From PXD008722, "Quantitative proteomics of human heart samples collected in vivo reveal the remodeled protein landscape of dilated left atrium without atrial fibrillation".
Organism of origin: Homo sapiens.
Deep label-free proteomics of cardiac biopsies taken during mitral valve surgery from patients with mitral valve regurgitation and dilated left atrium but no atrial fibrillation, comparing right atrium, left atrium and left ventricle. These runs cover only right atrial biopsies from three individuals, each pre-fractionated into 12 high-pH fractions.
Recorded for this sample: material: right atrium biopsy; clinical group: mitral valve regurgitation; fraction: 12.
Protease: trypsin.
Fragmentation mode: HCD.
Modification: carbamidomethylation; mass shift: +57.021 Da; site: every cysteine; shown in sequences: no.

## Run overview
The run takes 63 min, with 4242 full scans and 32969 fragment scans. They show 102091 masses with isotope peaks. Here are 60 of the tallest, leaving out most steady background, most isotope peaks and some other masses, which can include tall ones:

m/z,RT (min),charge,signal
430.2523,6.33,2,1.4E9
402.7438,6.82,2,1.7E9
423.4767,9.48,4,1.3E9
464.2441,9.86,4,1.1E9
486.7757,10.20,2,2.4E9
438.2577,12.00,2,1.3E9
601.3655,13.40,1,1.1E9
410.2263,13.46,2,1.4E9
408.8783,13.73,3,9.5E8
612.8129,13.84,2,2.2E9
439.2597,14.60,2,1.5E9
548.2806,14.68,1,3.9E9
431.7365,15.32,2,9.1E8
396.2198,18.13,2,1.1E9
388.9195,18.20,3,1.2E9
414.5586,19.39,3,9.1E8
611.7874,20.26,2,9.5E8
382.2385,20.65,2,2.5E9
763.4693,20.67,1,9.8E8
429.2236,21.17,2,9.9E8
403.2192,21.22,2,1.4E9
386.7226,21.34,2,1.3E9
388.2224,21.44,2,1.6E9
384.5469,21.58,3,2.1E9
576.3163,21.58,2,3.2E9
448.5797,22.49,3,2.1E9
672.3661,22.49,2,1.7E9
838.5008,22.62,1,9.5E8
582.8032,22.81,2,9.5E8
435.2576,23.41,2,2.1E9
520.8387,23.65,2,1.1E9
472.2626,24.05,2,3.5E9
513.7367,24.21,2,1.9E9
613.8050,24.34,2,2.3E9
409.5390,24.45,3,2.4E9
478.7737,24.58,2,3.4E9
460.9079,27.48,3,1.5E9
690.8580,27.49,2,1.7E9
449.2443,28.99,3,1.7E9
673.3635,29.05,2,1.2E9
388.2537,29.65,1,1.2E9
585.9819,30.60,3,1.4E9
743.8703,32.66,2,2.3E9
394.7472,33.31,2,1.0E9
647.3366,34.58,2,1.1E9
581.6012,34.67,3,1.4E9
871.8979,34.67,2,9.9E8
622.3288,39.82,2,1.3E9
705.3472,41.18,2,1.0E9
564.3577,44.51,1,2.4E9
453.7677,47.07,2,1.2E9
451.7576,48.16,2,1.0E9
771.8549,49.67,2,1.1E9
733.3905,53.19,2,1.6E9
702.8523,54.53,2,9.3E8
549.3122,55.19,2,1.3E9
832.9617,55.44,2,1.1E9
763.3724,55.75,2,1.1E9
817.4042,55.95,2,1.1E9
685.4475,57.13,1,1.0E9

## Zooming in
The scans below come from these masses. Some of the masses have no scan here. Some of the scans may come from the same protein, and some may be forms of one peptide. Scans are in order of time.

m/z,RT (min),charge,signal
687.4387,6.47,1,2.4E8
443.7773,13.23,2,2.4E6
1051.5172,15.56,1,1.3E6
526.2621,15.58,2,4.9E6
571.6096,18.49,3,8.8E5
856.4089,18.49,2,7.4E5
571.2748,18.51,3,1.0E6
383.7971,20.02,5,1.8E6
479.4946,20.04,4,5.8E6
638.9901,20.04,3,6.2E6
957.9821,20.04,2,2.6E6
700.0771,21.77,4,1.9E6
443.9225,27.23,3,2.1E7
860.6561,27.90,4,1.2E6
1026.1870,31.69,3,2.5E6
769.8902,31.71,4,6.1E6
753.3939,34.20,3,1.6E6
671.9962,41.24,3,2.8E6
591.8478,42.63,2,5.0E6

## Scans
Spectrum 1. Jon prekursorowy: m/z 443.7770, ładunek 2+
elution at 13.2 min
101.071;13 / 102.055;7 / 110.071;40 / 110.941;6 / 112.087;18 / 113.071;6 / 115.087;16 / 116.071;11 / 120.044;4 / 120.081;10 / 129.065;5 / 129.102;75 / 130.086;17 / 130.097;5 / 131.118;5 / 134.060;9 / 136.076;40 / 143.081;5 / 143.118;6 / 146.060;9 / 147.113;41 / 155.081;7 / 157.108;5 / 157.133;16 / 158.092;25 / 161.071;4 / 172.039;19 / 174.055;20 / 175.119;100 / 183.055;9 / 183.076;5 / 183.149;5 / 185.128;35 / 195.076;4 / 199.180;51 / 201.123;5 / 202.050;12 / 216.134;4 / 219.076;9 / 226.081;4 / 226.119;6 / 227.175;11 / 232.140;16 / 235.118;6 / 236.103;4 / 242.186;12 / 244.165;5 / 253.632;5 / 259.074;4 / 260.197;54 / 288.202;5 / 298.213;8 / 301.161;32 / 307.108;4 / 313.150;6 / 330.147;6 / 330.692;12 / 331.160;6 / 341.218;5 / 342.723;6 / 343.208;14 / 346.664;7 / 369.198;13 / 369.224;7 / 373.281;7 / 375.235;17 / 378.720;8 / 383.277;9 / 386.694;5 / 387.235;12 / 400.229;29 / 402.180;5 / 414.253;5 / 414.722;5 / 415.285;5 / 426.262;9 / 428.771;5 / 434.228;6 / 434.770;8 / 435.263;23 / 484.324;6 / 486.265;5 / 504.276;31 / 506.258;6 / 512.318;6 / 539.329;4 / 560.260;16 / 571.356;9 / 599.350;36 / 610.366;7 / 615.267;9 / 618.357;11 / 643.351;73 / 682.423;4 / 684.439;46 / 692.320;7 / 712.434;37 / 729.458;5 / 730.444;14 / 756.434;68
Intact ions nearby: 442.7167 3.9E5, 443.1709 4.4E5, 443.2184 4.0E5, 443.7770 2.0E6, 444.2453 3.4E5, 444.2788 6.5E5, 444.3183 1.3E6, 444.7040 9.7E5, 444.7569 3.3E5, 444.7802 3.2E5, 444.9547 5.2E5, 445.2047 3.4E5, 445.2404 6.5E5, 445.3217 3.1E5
Candidates, best first: {"IIRESIR": "probable, 85%", "none of these": "unlikely, 15%"}
Ion assignments:
y1 175.119
y2 288.202
y3 375.235
y4 504.276
y5++ 330.692
y6++ 387.235
b2 227.175
b3 383.277
b4 512.318
b5 599.350
b6 712.434
y1-H2O 157.108
y1-NH3 158.092
y4-H2O 486.265
y5-NH3 643.351
y6-NH3 756.434
y6-NH3++ 378.720
a2 199.180
a4 484.324
a5 571.356
a6 684.439
parent-H2O++ 434.770
parent-NH3++ 435.263
imm(E) 102.055
imm(R-NH3) 112.087

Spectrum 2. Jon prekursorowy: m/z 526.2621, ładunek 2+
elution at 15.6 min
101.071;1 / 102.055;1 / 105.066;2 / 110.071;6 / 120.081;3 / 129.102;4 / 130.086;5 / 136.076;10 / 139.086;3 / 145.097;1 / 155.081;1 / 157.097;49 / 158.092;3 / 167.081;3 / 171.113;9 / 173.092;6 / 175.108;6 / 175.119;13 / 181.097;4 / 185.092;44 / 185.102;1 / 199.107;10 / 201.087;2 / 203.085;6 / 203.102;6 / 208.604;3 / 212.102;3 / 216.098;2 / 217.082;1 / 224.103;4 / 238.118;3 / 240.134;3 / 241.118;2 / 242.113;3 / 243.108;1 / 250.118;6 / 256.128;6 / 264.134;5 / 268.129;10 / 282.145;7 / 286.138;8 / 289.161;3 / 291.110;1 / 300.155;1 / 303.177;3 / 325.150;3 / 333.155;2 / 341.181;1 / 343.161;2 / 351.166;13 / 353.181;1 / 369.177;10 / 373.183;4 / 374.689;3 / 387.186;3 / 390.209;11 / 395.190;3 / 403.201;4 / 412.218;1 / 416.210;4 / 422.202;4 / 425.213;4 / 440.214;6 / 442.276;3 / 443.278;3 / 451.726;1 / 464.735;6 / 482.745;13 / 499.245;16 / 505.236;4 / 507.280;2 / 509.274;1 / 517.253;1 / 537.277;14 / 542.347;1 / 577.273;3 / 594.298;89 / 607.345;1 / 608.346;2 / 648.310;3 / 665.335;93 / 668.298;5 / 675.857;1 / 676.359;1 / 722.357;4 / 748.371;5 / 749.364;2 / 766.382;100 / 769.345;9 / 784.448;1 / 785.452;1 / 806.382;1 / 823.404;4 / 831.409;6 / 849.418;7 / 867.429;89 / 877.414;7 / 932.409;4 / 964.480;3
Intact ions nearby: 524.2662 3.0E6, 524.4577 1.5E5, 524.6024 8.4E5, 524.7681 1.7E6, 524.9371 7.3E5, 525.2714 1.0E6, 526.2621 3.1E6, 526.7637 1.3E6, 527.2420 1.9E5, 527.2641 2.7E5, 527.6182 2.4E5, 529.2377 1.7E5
Candidates, best first: {"SPTTAGFSQR": "confident, 99%"}
Ion assignments:
y1 175.119
y2 303.177
y3 390.209
y4 537.277
y5 594.298
y6 665.335
y7 766.382
y8 867.429
y9 964.480
y9++ 482.745
b2 185.092
b3 286.138
b4 387.186
y1-NH3 158.092
y3-NH3 373.183
y5-NH3 577.273
y6-NH3 648.310
y7-H2O 748.371
y7-H2O++ 374.689
y8-H2O 849.418
y8-H2O++ 425.213
b2-H2O 167.081
b3-H2O 268.129
b4-H2O 369.177
b5-H2O 440.214
a2 157.097
parent-H2O++ 517.253
internal TA-CO 145.097
internal TA-H2O 155.081
internal PT-CO 171.113
internal TA 173.092
internal TT-CO 175.108
internal PT-H2O 181.097
internal PT 199.107
internal TT 203.102
internal SQ 216.098
internal PTT-H2O 282.145
internal PTT 300.155
imm(Q) 101.071
imm(F) 120.081

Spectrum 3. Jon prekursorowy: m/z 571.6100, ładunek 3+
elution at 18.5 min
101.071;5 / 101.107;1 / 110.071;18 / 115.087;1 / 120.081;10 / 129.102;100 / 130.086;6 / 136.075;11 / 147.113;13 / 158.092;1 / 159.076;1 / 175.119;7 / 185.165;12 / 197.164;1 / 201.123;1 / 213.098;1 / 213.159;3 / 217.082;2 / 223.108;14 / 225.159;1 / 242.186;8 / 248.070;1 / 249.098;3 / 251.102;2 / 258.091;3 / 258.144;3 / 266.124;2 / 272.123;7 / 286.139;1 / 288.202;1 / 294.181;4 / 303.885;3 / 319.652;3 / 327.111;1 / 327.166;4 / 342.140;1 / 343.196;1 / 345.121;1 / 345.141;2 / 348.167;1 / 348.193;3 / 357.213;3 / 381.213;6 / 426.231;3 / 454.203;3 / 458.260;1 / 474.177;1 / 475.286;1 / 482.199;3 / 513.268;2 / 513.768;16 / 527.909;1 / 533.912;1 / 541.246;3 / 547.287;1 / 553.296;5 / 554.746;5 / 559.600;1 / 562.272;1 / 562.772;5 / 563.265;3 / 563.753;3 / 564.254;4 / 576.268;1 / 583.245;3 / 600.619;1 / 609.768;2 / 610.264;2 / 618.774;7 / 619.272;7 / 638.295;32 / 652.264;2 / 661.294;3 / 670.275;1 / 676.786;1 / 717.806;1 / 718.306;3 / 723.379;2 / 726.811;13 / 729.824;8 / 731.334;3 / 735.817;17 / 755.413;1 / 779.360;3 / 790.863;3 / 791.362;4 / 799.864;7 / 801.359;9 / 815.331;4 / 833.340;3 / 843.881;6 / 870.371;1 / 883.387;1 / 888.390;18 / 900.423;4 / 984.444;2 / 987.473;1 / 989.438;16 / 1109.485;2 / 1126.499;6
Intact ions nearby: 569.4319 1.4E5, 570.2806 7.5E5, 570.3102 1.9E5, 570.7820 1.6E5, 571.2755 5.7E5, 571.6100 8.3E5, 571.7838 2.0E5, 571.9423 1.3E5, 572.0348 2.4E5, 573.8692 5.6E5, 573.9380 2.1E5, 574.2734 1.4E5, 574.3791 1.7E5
Candidates, best first: {"LKTDQHTSYPCSFK as its M+1 isotope": "confident, 99%"}
Ion assignments:
y1 147.113
y2 294.181
y3 381.213
y4 541.246
y5 638.295
y5++ 319.652
y6 801.359
y7 888.390
y8 989.438
y9 1126.499
y9++ 563.753
y12++ 735.817
y13++ 799.864
b2 242.186
b4 458.260
b6 723.379
y1-H2O 129.102
y1-NH3 130.086
y9-H2O++ 554.746
y10-H2O++ 618.774
y10-NH3++ 619.272
y11-NH3++ 676.786
y12-H2O++ 726.811
y13-H2O++ 790.863
b2-NH3 225.159
internal TD 217.082
internal SY-CO 223.108
internal CS 248.070
internal SY 251.102
internal PC 258.091
internal QH 266.124
internal PCS-H2O 327.111
internal PCS 345.121
internal TDQ 345.141
internal QHTS 454.203
internal TDQH 482.199
imm(Q) 101.071
imm(K) 101.107
imm(H) 110.071
imm(F) 120.081
imm(Y) 136.075
y9++ isotope 564.254
y13-H2O++ isotope 791.362

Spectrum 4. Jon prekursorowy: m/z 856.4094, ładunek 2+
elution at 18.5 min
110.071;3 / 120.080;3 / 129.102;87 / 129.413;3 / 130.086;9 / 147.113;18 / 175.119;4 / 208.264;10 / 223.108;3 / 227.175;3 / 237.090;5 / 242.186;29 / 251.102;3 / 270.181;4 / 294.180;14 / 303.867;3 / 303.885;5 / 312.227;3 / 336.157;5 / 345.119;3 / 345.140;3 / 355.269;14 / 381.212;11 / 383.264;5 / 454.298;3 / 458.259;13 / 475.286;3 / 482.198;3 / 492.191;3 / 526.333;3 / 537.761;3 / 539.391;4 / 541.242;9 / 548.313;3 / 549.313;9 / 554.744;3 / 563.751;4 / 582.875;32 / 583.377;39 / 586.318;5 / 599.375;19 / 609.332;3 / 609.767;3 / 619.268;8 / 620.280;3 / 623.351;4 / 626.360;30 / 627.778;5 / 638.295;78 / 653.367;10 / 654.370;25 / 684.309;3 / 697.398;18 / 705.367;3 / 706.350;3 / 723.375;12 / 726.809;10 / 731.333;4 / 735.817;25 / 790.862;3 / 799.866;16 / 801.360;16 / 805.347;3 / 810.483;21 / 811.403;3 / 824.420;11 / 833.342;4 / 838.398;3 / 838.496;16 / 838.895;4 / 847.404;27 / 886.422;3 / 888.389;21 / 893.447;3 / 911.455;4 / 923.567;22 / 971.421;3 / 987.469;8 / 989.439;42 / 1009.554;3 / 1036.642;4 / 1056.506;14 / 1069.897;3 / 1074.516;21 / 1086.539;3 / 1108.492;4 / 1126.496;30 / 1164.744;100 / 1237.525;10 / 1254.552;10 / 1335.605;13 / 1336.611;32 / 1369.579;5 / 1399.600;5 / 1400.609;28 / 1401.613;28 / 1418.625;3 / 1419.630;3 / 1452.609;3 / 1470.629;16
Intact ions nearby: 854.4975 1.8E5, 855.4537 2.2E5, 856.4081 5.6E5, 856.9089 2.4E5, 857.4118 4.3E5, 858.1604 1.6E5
Candidates, best first: {"LKTDQHTSYPCSFK": "confident, 99%"}
Ion assignments:
y1 147.113
y2 294.180
y3 381.212
y4 541.242
y5 638.295
y6 801.360
y7 888.389
y8 989.439
y9 1126.496
y9++ 563.751
y10 1254.552
y10++ 627.778
y11 1369.579
y12 1470.629
y12++ 735.817
y13++ 799.866
b2 242.186
b4 458.259
b5 586.318
b6 723.375
b7 824.420
b8 911.455
b9 1074.516
b9++ 537.761
b12 1418.625
y1-H2O 129.102
y1-NH3 130.086
y5-H2O 620.280
y8-H2O 971.421
y9-H2O 1108.492
y9-H2O++ 554.744
y10-NH3 1237.525
y10-NH3++ 619.268
y12-H2O 1452.609
y12-H2O++ 726.809
y13-H2O++ 790.862
b6-H2O 705.367
b6-NH3 706.350
b8-H2O 893.447
b9-H2O 1056.506
b12-H2O 1400.609
b12-NH3 1401.613
parent-H2O++ 847.404
internal SY-CO 223.108
internal SY 251.102
internal PCS 345.119
internal TDQ 345.140
internal TDQH 482.198
internal PCSF 492.191
imm(H) 110.071
imm(F) 120.080
b12 isotope 1419.630

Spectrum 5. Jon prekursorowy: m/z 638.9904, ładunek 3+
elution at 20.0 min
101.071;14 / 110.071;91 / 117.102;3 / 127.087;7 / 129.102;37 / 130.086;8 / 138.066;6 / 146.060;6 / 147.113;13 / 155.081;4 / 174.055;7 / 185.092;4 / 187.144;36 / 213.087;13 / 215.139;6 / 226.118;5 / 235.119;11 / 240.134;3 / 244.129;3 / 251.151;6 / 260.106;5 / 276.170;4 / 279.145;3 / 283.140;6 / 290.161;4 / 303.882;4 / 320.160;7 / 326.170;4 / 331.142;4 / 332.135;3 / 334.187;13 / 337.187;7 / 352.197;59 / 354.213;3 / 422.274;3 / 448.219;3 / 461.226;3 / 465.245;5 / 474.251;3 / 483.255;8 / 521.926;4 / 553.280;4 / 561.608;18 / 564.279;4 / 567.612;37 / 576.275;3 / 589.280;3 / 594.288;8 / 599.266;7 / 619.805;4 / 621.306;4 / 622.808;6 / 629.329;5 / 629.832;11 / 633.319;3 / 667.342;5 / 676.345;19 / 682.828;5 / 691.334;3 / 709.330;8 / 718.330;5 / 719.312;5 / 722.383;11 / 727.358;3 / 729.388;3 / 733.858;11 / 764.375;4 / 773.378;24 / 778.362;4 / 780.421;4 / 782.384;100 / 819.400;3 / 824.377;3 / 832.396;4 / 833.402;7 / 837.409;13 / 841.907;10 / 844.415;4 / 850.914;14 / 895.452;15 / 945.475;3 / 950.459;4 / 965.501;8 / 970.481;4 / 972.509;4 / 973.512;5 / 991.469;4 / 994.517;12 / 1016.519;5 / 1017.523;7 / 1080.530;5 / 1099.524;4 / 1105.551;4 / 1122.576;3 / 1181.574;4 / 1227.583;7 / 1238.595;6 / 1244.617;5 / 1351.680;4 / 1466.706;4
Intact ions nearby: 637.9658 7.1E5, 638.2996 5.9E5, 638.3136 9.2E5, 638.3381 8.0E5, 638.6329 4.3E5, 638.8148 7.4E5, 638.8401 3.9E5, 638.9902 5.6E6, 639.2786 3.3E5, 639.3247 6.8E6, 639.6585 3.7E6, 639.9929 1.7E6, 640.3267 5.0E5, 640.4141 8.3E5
Candidates, best first: {"TLHPDLGTDKDKEQW(kyn)K": "probable, 90%"}
Ion assignments:
y1 147.113
y2 337.187
y3 465.245
y4 594.288
y5 722.383
y6 837.409
y7 965.501
y7++ 483.255
y8 1080.530
y9 1181.574
y10 1238.595
y10++ 619.805
y11 1351.680
y11++ 676.345
y12 1466.706
y12++ 733.858
y13++ 782.384
y13+++ 521.926
y14++ 850.914
y14+++ 567.612
b2 215.139
b3 352.197
b5 564.279
b9 950.459
y1-H2O 129.102
y1-NH3 130.086
y2-NH3 320.160
y3-NH3 448.219
y4-H2O 576.275
y6-H2O 819.400
y7-H2O++ 474.251
y11-H2O++ 667.342
y13-H2O++ 773.378
y14-H2O++ 841.907
b3-H2O 334.187
a2 187.144
parent-NH3+++ 633.319
internal PD-CO 185.092
internal PD 213.087
internal HP 235.119
internal DK 244.129
internal LH 251.151
internal PDL 326.170
internal PDLGTD 599.266
imm(Q) 101.071
imm(H) 110.071

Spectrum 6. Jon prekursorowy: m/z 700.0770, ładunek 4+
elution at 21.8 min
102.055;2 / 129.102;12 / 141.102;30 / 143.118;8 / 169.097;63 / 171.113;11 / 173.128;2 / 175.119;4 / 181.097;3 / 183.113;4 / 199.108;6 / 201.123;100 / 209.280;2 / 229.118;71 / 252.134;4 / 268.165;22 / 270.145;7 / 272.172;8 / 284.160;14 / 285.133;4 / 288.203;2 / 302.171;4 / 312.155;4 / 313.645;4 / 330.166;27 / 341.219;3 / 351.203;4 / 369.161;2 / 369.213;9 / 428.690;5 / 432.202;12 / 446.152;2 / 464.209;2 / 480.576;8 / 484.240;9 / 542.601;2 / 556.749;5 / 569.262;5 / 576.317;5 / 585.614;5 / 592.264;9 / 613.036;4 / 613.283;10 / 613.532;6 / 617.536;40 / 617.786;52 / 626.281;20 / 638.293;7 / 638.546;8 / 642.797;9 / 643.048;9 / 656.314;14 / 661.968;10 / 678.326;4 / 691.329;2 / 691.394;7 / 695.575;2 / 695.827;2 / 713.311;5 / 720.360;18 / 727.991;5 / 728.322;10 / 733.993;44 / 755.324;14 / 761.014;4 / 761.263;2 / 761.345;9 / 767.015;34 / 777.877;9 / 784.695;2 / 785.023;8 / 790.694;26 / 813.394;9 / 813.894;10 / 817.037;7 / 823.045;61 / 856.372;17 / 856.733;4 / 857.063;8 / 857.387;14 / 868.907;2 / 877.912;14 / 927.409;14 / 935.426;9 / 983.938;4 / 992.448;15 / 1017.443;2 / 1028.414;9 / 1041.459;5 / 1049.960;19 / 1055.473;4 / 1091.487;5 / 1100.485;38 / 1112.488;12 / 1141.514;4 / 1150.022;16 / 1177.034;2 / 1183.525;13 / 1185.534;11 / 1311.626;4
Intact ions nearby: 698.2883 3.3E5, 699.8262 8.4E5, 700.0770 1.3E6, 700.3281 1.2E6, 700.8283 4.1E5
Candidates, best first: {"DLTPAVTDNDEADKKAGQATEGHCPR as its M+1 isotope": "confident, 99%"}
Ion assignments:
y1 175.119
y2 272.172
y3 432.202
y4 569.262
y4++ 285.133
y5 626.281
y5++ 313.645
y6 755.324
y7 856.372
y7++ 428.690
y8 927.409
y8++ 464.209
y9 1055.473
y10 1112.488
y10++ 556.749
y11 1183.525
y11++ 592.264
y12 1311.626
y12++ 656.314
y13++ 720.360
y13+++ 480.576
y14++ 777.877
y15+++ 542.601
y16++ 877.912
y16+++ 585.614
y17++ 935.426
y18++ 992.448
y18+++ 661.968
y19++ 1049.960
y20++ 1100.485
y20+++ 733.993
y21++ 1150.022
y21+++ 767.015
y22++ 1185.534
y22+++ 790.694
y23+++ 823.045
y23++++ 617.536
y24+++ 856.733
y24++++ 642.797
b2 229.118
b3 330.166
b8 813.394
y6-H2O++ 369.161
y16-H2O++ 868.907
y18-NH3++ 983.938
y19-NH3++ 1041.459
y20-H2O++ 1091.487
y21-NH3++ 1141.514
y22-NH3++ 1177.034
b3-H2O 312.155
a2 201.123
a3 302.171
parent-NH3++++ 695.575
internal PA-CO 141.102
internal AV-CO 143.118
internal PA 169.097
internal AV 171.113
internal TP-H2O 181.097
internal TP 199.108
internal TPA-H2O 252.134
internal PAV 268.165
internal TPA 270.145
internal TPAV 369.213
internal TDND 446.152
internal PAVTD 484.240
imm(E) 102.055
y23++++ isotope 617.786
y24++++ isotope 643.048
parent-NH3++++ isotope 695.827
y24+++ isotope 857.063

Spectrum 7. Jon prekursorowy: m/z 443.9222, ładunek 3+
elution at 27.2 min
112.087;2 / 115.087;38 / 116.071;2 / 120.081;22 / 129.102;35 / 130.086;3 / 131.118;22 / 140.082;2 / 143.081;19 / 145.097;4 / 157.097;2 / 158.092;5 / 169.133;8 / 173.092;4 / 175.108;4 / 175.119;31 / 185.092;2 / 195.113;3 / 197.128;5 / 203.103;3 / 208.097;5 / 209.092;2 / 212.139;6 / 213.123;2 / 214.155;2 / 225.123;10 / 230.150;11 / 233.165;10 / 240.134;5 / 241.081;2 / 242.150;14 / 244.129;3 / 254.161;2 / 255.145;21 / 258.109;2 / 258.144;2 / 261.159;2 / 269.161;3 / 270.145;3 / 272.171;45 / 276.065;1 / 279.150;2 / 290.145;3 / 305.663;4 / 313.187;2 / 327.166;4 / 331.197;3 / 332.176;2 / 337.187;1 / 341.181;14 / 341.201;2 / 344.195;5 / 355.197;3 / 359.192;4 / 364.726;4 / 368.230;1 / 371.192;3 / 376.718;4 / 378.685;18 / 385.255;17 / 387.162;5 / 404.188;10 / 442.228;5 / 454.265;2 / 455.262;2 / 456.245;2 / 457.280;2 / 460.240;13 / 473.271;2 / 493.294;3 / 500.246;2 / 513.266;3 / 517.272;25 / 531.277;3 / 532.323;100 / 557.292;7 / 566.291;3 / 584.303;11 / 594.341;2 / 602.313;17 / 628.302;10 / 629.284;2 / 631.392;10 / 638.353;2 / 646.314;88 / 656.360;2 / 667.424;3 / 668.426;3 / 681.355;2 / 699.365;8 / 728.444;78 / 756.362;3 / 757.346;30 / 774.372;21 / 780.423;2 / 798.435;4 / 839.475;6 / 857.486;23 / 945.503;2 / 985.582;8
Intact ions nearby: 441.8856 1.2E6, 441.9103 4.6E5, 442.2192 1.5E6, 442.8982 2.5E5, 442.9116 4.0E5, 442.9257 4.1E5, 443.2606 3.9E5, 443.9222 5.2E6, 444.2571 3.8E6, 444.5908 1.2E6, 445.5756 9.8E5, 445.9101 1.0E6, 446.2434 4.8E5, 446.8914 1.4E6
Candidates, best first: {"AATTKEPVFIPR": "probable, 90%", "KETDKPPFVIR": "unlikely, 5%"}
More than one sequence is compatible with the scan.
Ion assignments for the first candidate:
y1 175.119
y2 272.171
y3 385.255
y4 532.323
y5 631.392
y6 728.444
y6++ 364.726
y7 857.486
y8 985.582
y8++ 493.294
y10++ 594.341
b2 143.081
b3 244.129
b5 473.271
b6 602.313
b7 699.365
b8 798.435
b9 945.503
y1-NH3 158.092
y2-H2O 254.161
y2-NH3 255.145
y3-NH3 368.230
y7-H2O 839.475
b4-H2O 327.166
b5-H2O 455.262
b5-NH3 456.245
b6-H2O 584.303
b7-H2O 681.355
b7-H2O++ 341.181
b8-H2O 780.423
a2 115.087
internal AT-CO 145.097
internal PV-CO 169.133
internal AT 173.092
internal TT-CO 175.108
internal TT-H2O 185.092
internal PV 197.128
internal TT 203.103
internal TK-H2O 212.139
internal TK 230.150
internal FI-CO 233.165
internal KE-H2O 240.134
internal KE 258.144
internal FI 261.159
internal TTK-H2O 313.187
internal TTK 331.197
internal KEP-H2O 337.187
internal PVF 344.195
internal KEP 355.197
internal TKE 359.192
internal KEPV 454.265
internal PVFI 457.280
internal TTKE 460.240
imm(R-NH3) 112.087
imm(F) 120.081

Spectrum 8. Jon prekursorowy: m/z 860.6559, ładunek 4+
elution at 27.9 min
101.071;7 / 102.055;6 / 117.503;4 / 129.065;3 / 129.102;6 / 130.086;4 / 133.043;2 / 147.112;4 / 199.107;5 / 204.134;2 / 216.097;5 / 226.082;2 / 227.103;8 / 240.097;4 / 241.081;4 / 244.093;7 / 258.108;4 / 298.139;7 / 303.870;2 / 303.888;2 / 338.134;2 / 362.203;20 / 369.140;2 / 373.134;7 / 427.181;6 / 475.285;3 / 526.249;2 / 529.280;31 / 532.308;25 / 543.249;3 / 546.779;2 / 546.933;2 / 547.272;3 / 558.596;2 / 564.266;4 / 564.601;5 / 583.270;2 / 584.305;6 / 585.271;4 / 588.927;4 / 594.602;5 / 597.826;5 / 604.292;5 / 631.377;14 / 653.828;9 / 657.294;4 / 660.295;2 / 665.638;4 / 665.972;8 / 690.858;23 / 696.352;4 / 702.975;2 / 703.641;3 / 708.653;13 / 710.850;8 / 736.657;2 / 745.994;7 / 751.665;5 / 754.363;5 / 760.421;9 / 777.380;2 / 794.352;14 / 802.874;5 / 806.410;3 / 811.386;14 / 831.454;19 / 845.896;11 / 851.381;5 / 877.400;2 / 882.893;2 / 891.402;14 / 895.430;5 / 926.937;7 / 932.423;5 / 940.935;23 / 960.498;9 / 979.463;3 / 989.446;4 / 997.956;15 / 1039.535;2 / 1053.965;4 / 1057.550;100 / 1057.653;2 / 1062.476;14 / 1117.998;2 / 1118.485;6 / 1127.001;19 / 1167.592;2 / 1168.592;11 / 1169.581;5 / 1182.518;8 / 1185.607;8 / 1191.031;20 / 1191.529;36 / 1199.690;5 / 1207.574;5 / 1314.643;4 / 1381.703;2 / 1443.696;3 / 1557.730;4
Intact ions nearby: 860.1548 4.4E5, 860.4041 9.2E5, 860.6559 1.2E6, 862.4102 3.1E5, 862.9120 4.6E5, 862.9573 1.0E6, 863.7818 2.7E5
Candidates, best first: {"RQEENHGKLDVNSNCVNEEQPEAEVGISQK as its M+2 isotope": "confident, 99%"}
Ion assignments:
y1 147.112
y3 362.203
y4 475.285
y5 532.308
y6 631.377
y7 760.421
y8 831.454
y9 960.498
y10 1057.550
y10++ 529.280
y11 1185.607
y12 1314.643
y13 1443.696
y14 1557.730
b4 543.249
b5 657.294
b6 794.352
b7 851.381
b8 979.463
b9++ 546.779
b10 1207.574
b10++ 604.292
b11++ 653.828
b12++ 710.850
b13++ 754.363
b14++ 811.386
b15++ 891.402
b15+++ 594.602
b16++ 940.935
b17++ 997.956
b17+++ 665.638
b18++ 1062.476
b18+++ 708.653
b19++ 1127.001
b19+++ 751.665
b20++ 1191.031
y1-H2O 129.102
y1-NH3 130.086
y10-H2O 1039.535
y11-H2O 1167.592
y11-NH3 1168.592
y11-H2O++ 584.305
b14-NH3++ 802.874
b15-NH3++ 882.893
b16-NH3++ 932.423
b17-NH3++ 989.446
b18-NH3++ 1053.965
b19-H2O++ 1117.998
b19-NH3++ 1118.485
b20-NH3++ 1182.518
internal PE-CO 199.107
internal SQ 216.097
internal EN-H2O 226.082
internal PE 227.103
internal QE-H2O 240.097
internal EN 244.093
internal QE 258.108
internal PEA 298.139
internal EEN 373.134
internal PEAE 427.181
internal PEAEV 526.249
internal PEAEVG 583.270
imm(Q) 101.071
imm(E) 102.055
imm(C(cam)) 133.043
b17+++ isotope 665.972
b20++ isotope 1191.529

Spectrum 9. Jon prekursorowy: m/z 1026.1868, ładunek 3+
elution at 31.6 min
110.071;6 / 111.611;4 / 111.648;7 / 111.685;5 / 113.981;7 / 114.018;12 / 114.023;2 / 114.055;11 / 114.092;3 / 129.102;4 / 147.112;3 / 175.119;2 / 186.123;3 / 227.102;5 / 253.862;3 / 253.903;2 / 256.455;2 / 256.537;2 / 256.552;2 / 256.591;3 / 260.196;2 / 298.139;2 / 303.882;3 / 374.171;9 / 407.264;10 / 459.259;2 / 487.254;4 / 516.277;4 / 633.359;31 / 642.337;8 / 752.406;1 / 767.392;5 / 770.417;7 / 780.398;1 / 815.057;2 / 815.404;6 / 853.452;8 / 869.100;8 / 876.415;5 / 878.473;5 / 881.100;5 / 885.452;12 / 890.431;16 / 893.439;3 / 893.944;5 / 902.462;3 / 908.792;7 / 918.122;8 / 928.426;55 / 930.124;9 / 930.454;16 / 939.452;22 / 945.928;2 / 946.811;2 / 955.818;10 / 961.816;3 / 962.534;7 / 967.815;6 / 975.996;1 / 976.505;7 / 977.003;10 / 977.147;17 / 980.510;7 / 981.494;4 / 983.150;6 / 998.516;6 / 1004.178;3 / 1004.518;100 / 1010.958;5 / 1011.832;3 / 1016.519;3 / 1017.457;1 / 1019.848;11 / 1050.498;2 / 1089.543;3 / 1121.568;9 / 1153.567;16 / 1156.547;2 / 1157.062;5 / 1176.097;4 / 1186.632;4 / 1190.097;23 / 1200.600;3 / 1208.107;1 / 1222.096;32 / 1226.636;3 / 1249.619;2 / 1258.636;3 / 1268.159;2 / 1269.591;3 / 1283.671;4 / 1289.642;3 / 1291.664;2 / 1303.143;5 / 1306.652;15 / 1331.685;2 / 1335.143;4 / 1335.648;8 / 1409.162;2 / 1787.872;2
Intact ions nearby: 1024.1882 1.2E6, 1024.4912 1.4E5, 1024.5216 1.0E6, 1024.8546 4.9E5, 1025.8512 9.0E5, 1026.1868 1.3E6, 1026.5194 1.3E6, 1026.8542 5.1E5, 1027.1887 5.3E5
Candidates, best first: {"GASQAGAPQGRVPEARPNSM(ox)VVEHPEFLK as its M+1 isotope": "probable, 90%"}
Ion assignments:
y1 147.112
y2 260.196
y3 407.264
y5 633.359
y6 770.417
y15++ 885.452
b14 1306.652
b16++ 767.392
b23++ 1153.567
b24++ 1222.096
b26++ 1335.143
y1-H2O 129.102
y6-H2O 752.406
y8-H2O 980.510
y15-CH4SO++ 853.452
y22-NH3++ 1258.636
parent-CH4SO+++ 1004.518
parent-H2O+++ 1019.848
internal PEA 298.139
internal PEF 374.171
internal PEFL 487.254
imm(H) 110.071
b26++ isotope 1335.648

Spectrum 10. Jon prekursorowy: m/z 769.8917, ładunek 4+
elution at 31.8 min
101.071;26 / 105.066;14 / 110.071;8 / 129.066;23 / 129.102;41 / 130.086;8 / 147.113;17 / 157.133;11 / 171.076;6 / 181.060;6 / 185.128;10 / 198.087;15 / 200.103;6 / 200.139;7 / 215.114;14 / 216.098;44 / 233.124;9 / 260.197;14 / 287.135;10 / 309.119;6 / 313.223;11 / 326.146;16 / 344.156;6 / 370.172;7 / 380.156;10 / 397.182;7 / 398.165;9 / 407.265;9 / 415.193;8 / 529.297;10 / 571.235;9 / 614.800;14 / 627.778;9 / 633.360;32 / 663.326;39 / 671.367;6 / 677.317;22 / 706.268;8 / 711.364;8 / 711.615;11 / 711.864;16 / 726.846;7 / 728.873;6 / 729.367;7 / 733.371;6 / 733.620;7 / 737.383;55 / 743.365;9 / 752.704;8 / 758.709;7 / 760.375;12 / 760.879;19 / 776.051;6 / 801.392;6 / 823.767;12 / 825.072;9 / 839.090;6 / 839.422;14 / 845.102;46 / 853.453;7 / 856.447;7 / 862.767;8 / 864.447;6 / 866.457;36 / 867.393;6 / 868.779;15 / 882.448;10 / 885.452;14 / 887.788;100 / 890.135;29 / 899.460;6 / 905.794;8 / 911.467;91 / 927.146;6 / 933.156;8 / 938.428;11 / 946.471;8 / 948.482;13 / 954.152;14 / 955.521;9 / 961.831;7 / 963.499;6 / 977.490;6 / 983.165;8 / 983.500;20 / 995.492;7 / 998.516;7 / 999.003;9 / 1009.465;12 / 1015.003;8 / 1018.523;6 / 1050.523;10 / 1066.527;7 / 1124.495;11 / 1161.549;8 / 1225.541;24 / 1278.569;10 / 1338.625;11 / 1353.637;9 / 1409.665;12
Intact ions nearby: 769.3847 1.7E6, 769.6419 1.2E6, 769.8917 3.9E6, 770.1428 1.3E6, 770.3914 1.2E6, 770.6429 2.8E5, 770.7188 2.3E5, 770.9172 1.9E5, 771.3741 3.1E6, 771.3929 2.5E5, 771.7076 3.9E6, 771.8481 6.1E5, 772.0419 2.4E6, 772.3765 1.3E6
Candidates, best first: {"GASQAGAPQGRVPEARPNSM(ox)VVEHPEFLK as its M+1 isotope": "probable, 85%", "none of these": "unlikely, 15%"}
Ion assignments:
y1 147.113
y2 260.197
y3 407.265
y5 633.360
y7 899.460
y15++ 885.452
y22+++ 845.102
y23+++ 868.779
y24+++ 887.788
y25+++ 911.467
y26+++ 954.152
y27+++ 983.165
b2 129.066
b3 216.098
b4 344.156
b5 415.193
y1-H2O 129.102
y1-NH3 130.086
y15-CH4SO++ 853.453
b3-H2O 198.087
b4-H2O 326.146
b5-H2O 397.182
b5-NH3 398.165
a2 101.071
internal AGA 200.103
internal ASQ 287.135
imm(H) 110.071
y27+++ isotope 983.500

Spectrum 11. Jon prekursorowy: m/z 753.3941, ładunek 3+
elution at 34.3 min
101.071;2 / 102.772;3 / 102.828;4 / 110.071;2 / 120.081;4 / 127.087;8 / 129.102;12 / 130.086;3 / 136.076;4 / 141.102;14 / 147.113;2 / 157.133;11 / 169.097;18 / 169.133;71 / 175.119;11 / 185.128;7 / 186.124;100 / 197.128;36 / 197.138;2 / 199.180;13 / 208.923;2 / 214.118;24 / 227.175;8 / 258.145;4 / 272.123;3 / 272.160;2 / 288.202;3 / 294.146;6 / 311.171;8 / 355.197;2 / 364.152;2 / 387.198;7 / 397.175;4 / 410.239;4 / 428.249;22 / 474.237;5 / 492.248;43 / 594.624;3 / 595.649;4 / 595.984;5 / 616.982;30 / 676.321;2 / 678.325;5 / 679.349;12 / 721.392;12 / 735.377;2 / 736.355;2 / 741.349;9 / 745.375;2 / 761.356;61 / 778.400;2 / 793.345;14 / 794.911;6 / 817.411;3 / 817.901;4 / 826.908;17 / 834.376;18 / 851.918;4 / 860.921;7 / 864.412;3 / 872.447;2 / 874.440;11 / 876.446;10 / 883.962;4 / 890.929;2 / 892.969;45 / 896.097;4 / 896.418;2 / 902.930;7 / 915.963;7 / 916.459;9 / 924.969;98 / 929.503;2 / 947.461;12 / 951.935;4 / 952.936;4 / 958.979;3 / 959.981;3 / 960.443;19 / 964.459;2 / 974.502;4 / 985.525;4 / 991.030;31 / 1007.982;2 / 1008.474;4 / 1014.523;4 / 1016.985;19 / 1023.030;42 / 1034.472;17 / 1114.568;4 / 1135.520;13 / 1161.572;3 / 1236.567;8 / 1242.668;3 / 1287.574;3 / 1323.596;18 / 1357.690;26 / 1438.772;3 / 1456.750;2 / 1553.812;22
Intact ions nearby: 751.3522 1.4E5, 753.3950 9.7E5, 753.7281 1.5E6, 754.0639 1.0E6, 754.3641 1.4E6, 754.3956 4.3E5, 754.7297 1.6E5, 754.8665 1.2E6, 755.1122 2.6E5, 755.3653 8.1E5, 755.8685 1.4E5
Candidates, best first: {"NVPVPVYCRPLVEKDPTM(ox)K": "confident, 99%"}
Ion assignments:
y1 147.113
y2 294.146
y4 492.248
y7 864.412
y12++ 745.375
y13++ 826.908
y14++ 876.446
y15++ 924.969
y16++ 974.502
y17++ 1023.030
b2 214.118
b3 311.171
b4 410.239
b15++ 883.962
y1-H2O 129.102
y1-NH3 130.086
y4-CH4SO 428.249
y4-H2O 474.237
y13-CH4SO++ 794.911
y13-H2O++ 817.901
y15-CH4SO++ 892.969
y15-H2O++ 915.963
y15-NH3++ 916.459
y17-CH4SO++ 991.030
y17-NH3++ 1014.523
a2 186.124
internal PVYCR 676.321
imm(Y) 136.076

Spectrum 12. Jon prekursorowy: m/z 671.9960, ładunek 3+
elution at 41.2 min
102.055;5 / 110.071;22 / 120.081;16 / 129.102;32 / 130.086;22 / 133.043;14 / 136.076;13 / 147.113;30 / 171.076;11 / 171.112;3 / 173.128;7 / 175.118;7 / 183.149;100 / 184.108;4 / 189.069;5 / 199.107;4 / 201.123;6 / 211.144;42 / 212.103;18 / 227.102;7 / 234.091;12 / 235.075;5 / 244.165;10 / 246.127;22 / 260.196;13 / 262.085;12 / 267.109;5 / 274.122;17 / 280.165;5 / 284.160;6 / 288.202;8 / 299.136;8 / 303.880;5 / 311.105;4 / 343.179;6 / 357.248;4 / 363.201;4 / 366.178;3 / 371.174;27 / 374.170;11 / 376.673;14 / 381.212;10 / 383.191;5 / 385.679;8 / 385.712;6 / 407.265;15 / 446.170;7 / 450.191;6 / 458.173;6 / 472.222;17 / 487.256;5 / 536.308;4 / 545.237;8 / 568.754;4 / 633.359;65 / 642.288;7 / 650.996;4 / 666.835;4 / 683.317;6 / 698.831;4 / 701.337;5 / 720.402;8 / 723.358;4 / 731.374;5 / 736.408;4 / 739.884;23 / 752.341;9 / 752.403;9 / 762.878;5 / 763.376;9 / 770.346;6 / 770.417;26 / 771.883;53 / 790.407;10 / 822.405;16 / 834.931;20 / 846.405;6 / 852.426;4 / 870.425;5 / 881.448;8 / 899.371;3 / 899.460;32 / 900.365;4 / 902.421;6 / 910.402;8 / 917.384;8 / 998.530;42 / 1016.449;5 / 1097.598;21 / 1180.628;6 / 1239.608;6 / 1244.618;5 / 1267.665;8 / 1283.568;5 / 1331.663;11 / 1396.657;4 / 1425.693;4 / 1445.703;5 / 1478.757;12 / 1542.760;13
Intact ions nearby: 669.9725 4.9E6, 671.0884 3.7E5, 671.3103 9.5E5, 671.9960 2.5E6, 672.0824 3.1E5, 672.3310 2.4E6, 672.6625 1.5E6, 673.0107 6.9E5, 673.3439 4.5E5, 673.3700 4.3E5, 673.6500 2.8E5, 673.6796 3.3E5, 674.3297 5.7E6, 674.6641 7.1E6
Candidates, best first: {"PLCTPNSM(ox)VVEHPEFLK": "confident, 99%"}
Ion assignments:
y1 147.113
y2 260.196
y3 407.265
y4 536.308
y5 633.359
y6 770.417
y6++ 385.712
y7 899.460
y8 998.530
y9 1097.598
y11 1331.663
y12 1445.703
y12++ 723.358
y13 1542.760
y13++ 771.883
y14++ 822.405
y15++ 902.421
b2 211.144
b3 371.174
b4 472.222
b6 683.317
b7 770.346
b8 917.384
b9 1016.449
y1-H2O 129.102
y1-NH3 130.086
y6-H2O 752.403
y7-H2O 881.448
y10-CH4SO 1180.628
y11-CH4SO 1267.665
y13-CH4SO 1478.757
y13-CH4SO++ 739.884
y13-H2O++ 762.878
y13-NH3++ 763.376
y14-CH4SO++ 790.407
y15-CH4SO++ 870.425
b7-H2O 752.341
b8-H2O 899.371
b8-NH3 900.365
a2 183.149
a3 343.179
internal TP-CO 171.112
internal PN-CO 184.108
internal TP 199.107
internal PN 212.103
internal PE 227.102
internal CT-CO 234.091
internal SM(ox) 235.075
internal LC-CO 246.127
internal CT 262.085
internal EH 267.109
internal LC 274.122
internal PNS 299.136
internal VEH 366.178
internal PEF 374.170
internal PNSM(ox) 446.170
internal PEFL 487.256
internal PNSM(ox)V 545.237
imm(E) 102.055
imm(H) 110.071
imm(F) 120.081
imm(C(cam)) 133.043

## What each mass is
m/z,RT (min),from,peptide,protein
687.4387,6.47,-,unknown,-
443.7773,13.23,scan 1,IIRESIR,-
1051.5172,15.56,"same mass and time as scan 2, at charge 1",SPTTAGFSQR,MAPK8IP3
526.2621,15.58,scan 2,SPTTAGFSQR,MAPK8IP3
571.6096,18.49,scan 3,LKTDQHTSYPCSFK as its M+1 isotope,ZFAND1
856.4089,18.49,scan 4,LKTDQHTSYPCSFK,ZFAND1
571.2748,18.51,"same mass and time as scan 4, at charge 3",LKTDQHTSYPCSFK,ZFAND1
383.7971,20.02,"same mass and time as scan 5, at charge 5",TLHPDLGTDKDKEQW(kyn)K,LDHA
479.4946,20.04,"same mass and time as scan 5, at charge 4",TLHPDLGTDKDKEQW(kyn)K,LDHA
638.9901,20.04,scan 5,TLHPDLGTDKDKEQW(kyn)K,LDHA
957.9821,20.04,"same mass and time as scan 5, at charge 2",TLHPDLGTDKDKEQW(kyn)K,LDHA
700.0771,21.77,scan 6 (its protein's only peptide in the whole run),DLTPAVTDNDEADKKAGQATEGHCPR as its M+1 isotope,EEFSEC (rests on one peptide)
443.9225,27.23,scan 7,AATTKEPVFIPR,-
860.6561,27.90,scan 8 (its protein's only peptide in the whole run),RQEENHGKLDVNSNCVNEEQPEAEVGISQK as its M+2 isotope,ANKMY2 (rests on one peptide)
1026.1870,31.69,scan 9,GASQAGAPQGRVPEARPNSM(ox)VVEHPEFLK as its M+1 isotope,GSN
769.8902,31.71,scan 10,GASQAGAPQGRVPEARPNSM(ox)VVEHPEFLK as its M+1 isotope,GSN
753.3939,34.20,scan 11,NVPVPVYCRPLVEKDPTM(ox)K,MAPK8IP3
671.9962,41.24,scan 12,PLCTPNSM(ox)VVEHPEFLK,a variant or close relative of GSN
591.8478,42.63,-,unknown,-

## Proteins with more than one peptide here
- Scans 2 and 11: 2 peptides of C-Jun-amino-terminal kinase-interacting protein 3 (MAPK8IP3, Q9UPT6). These scans cover residues 602-611 and 688-706 of its 1336 residues.
- Scans 9, 10 and 12: 2 peptides of Gelsolin (GSN, P06396) or of its close relatives.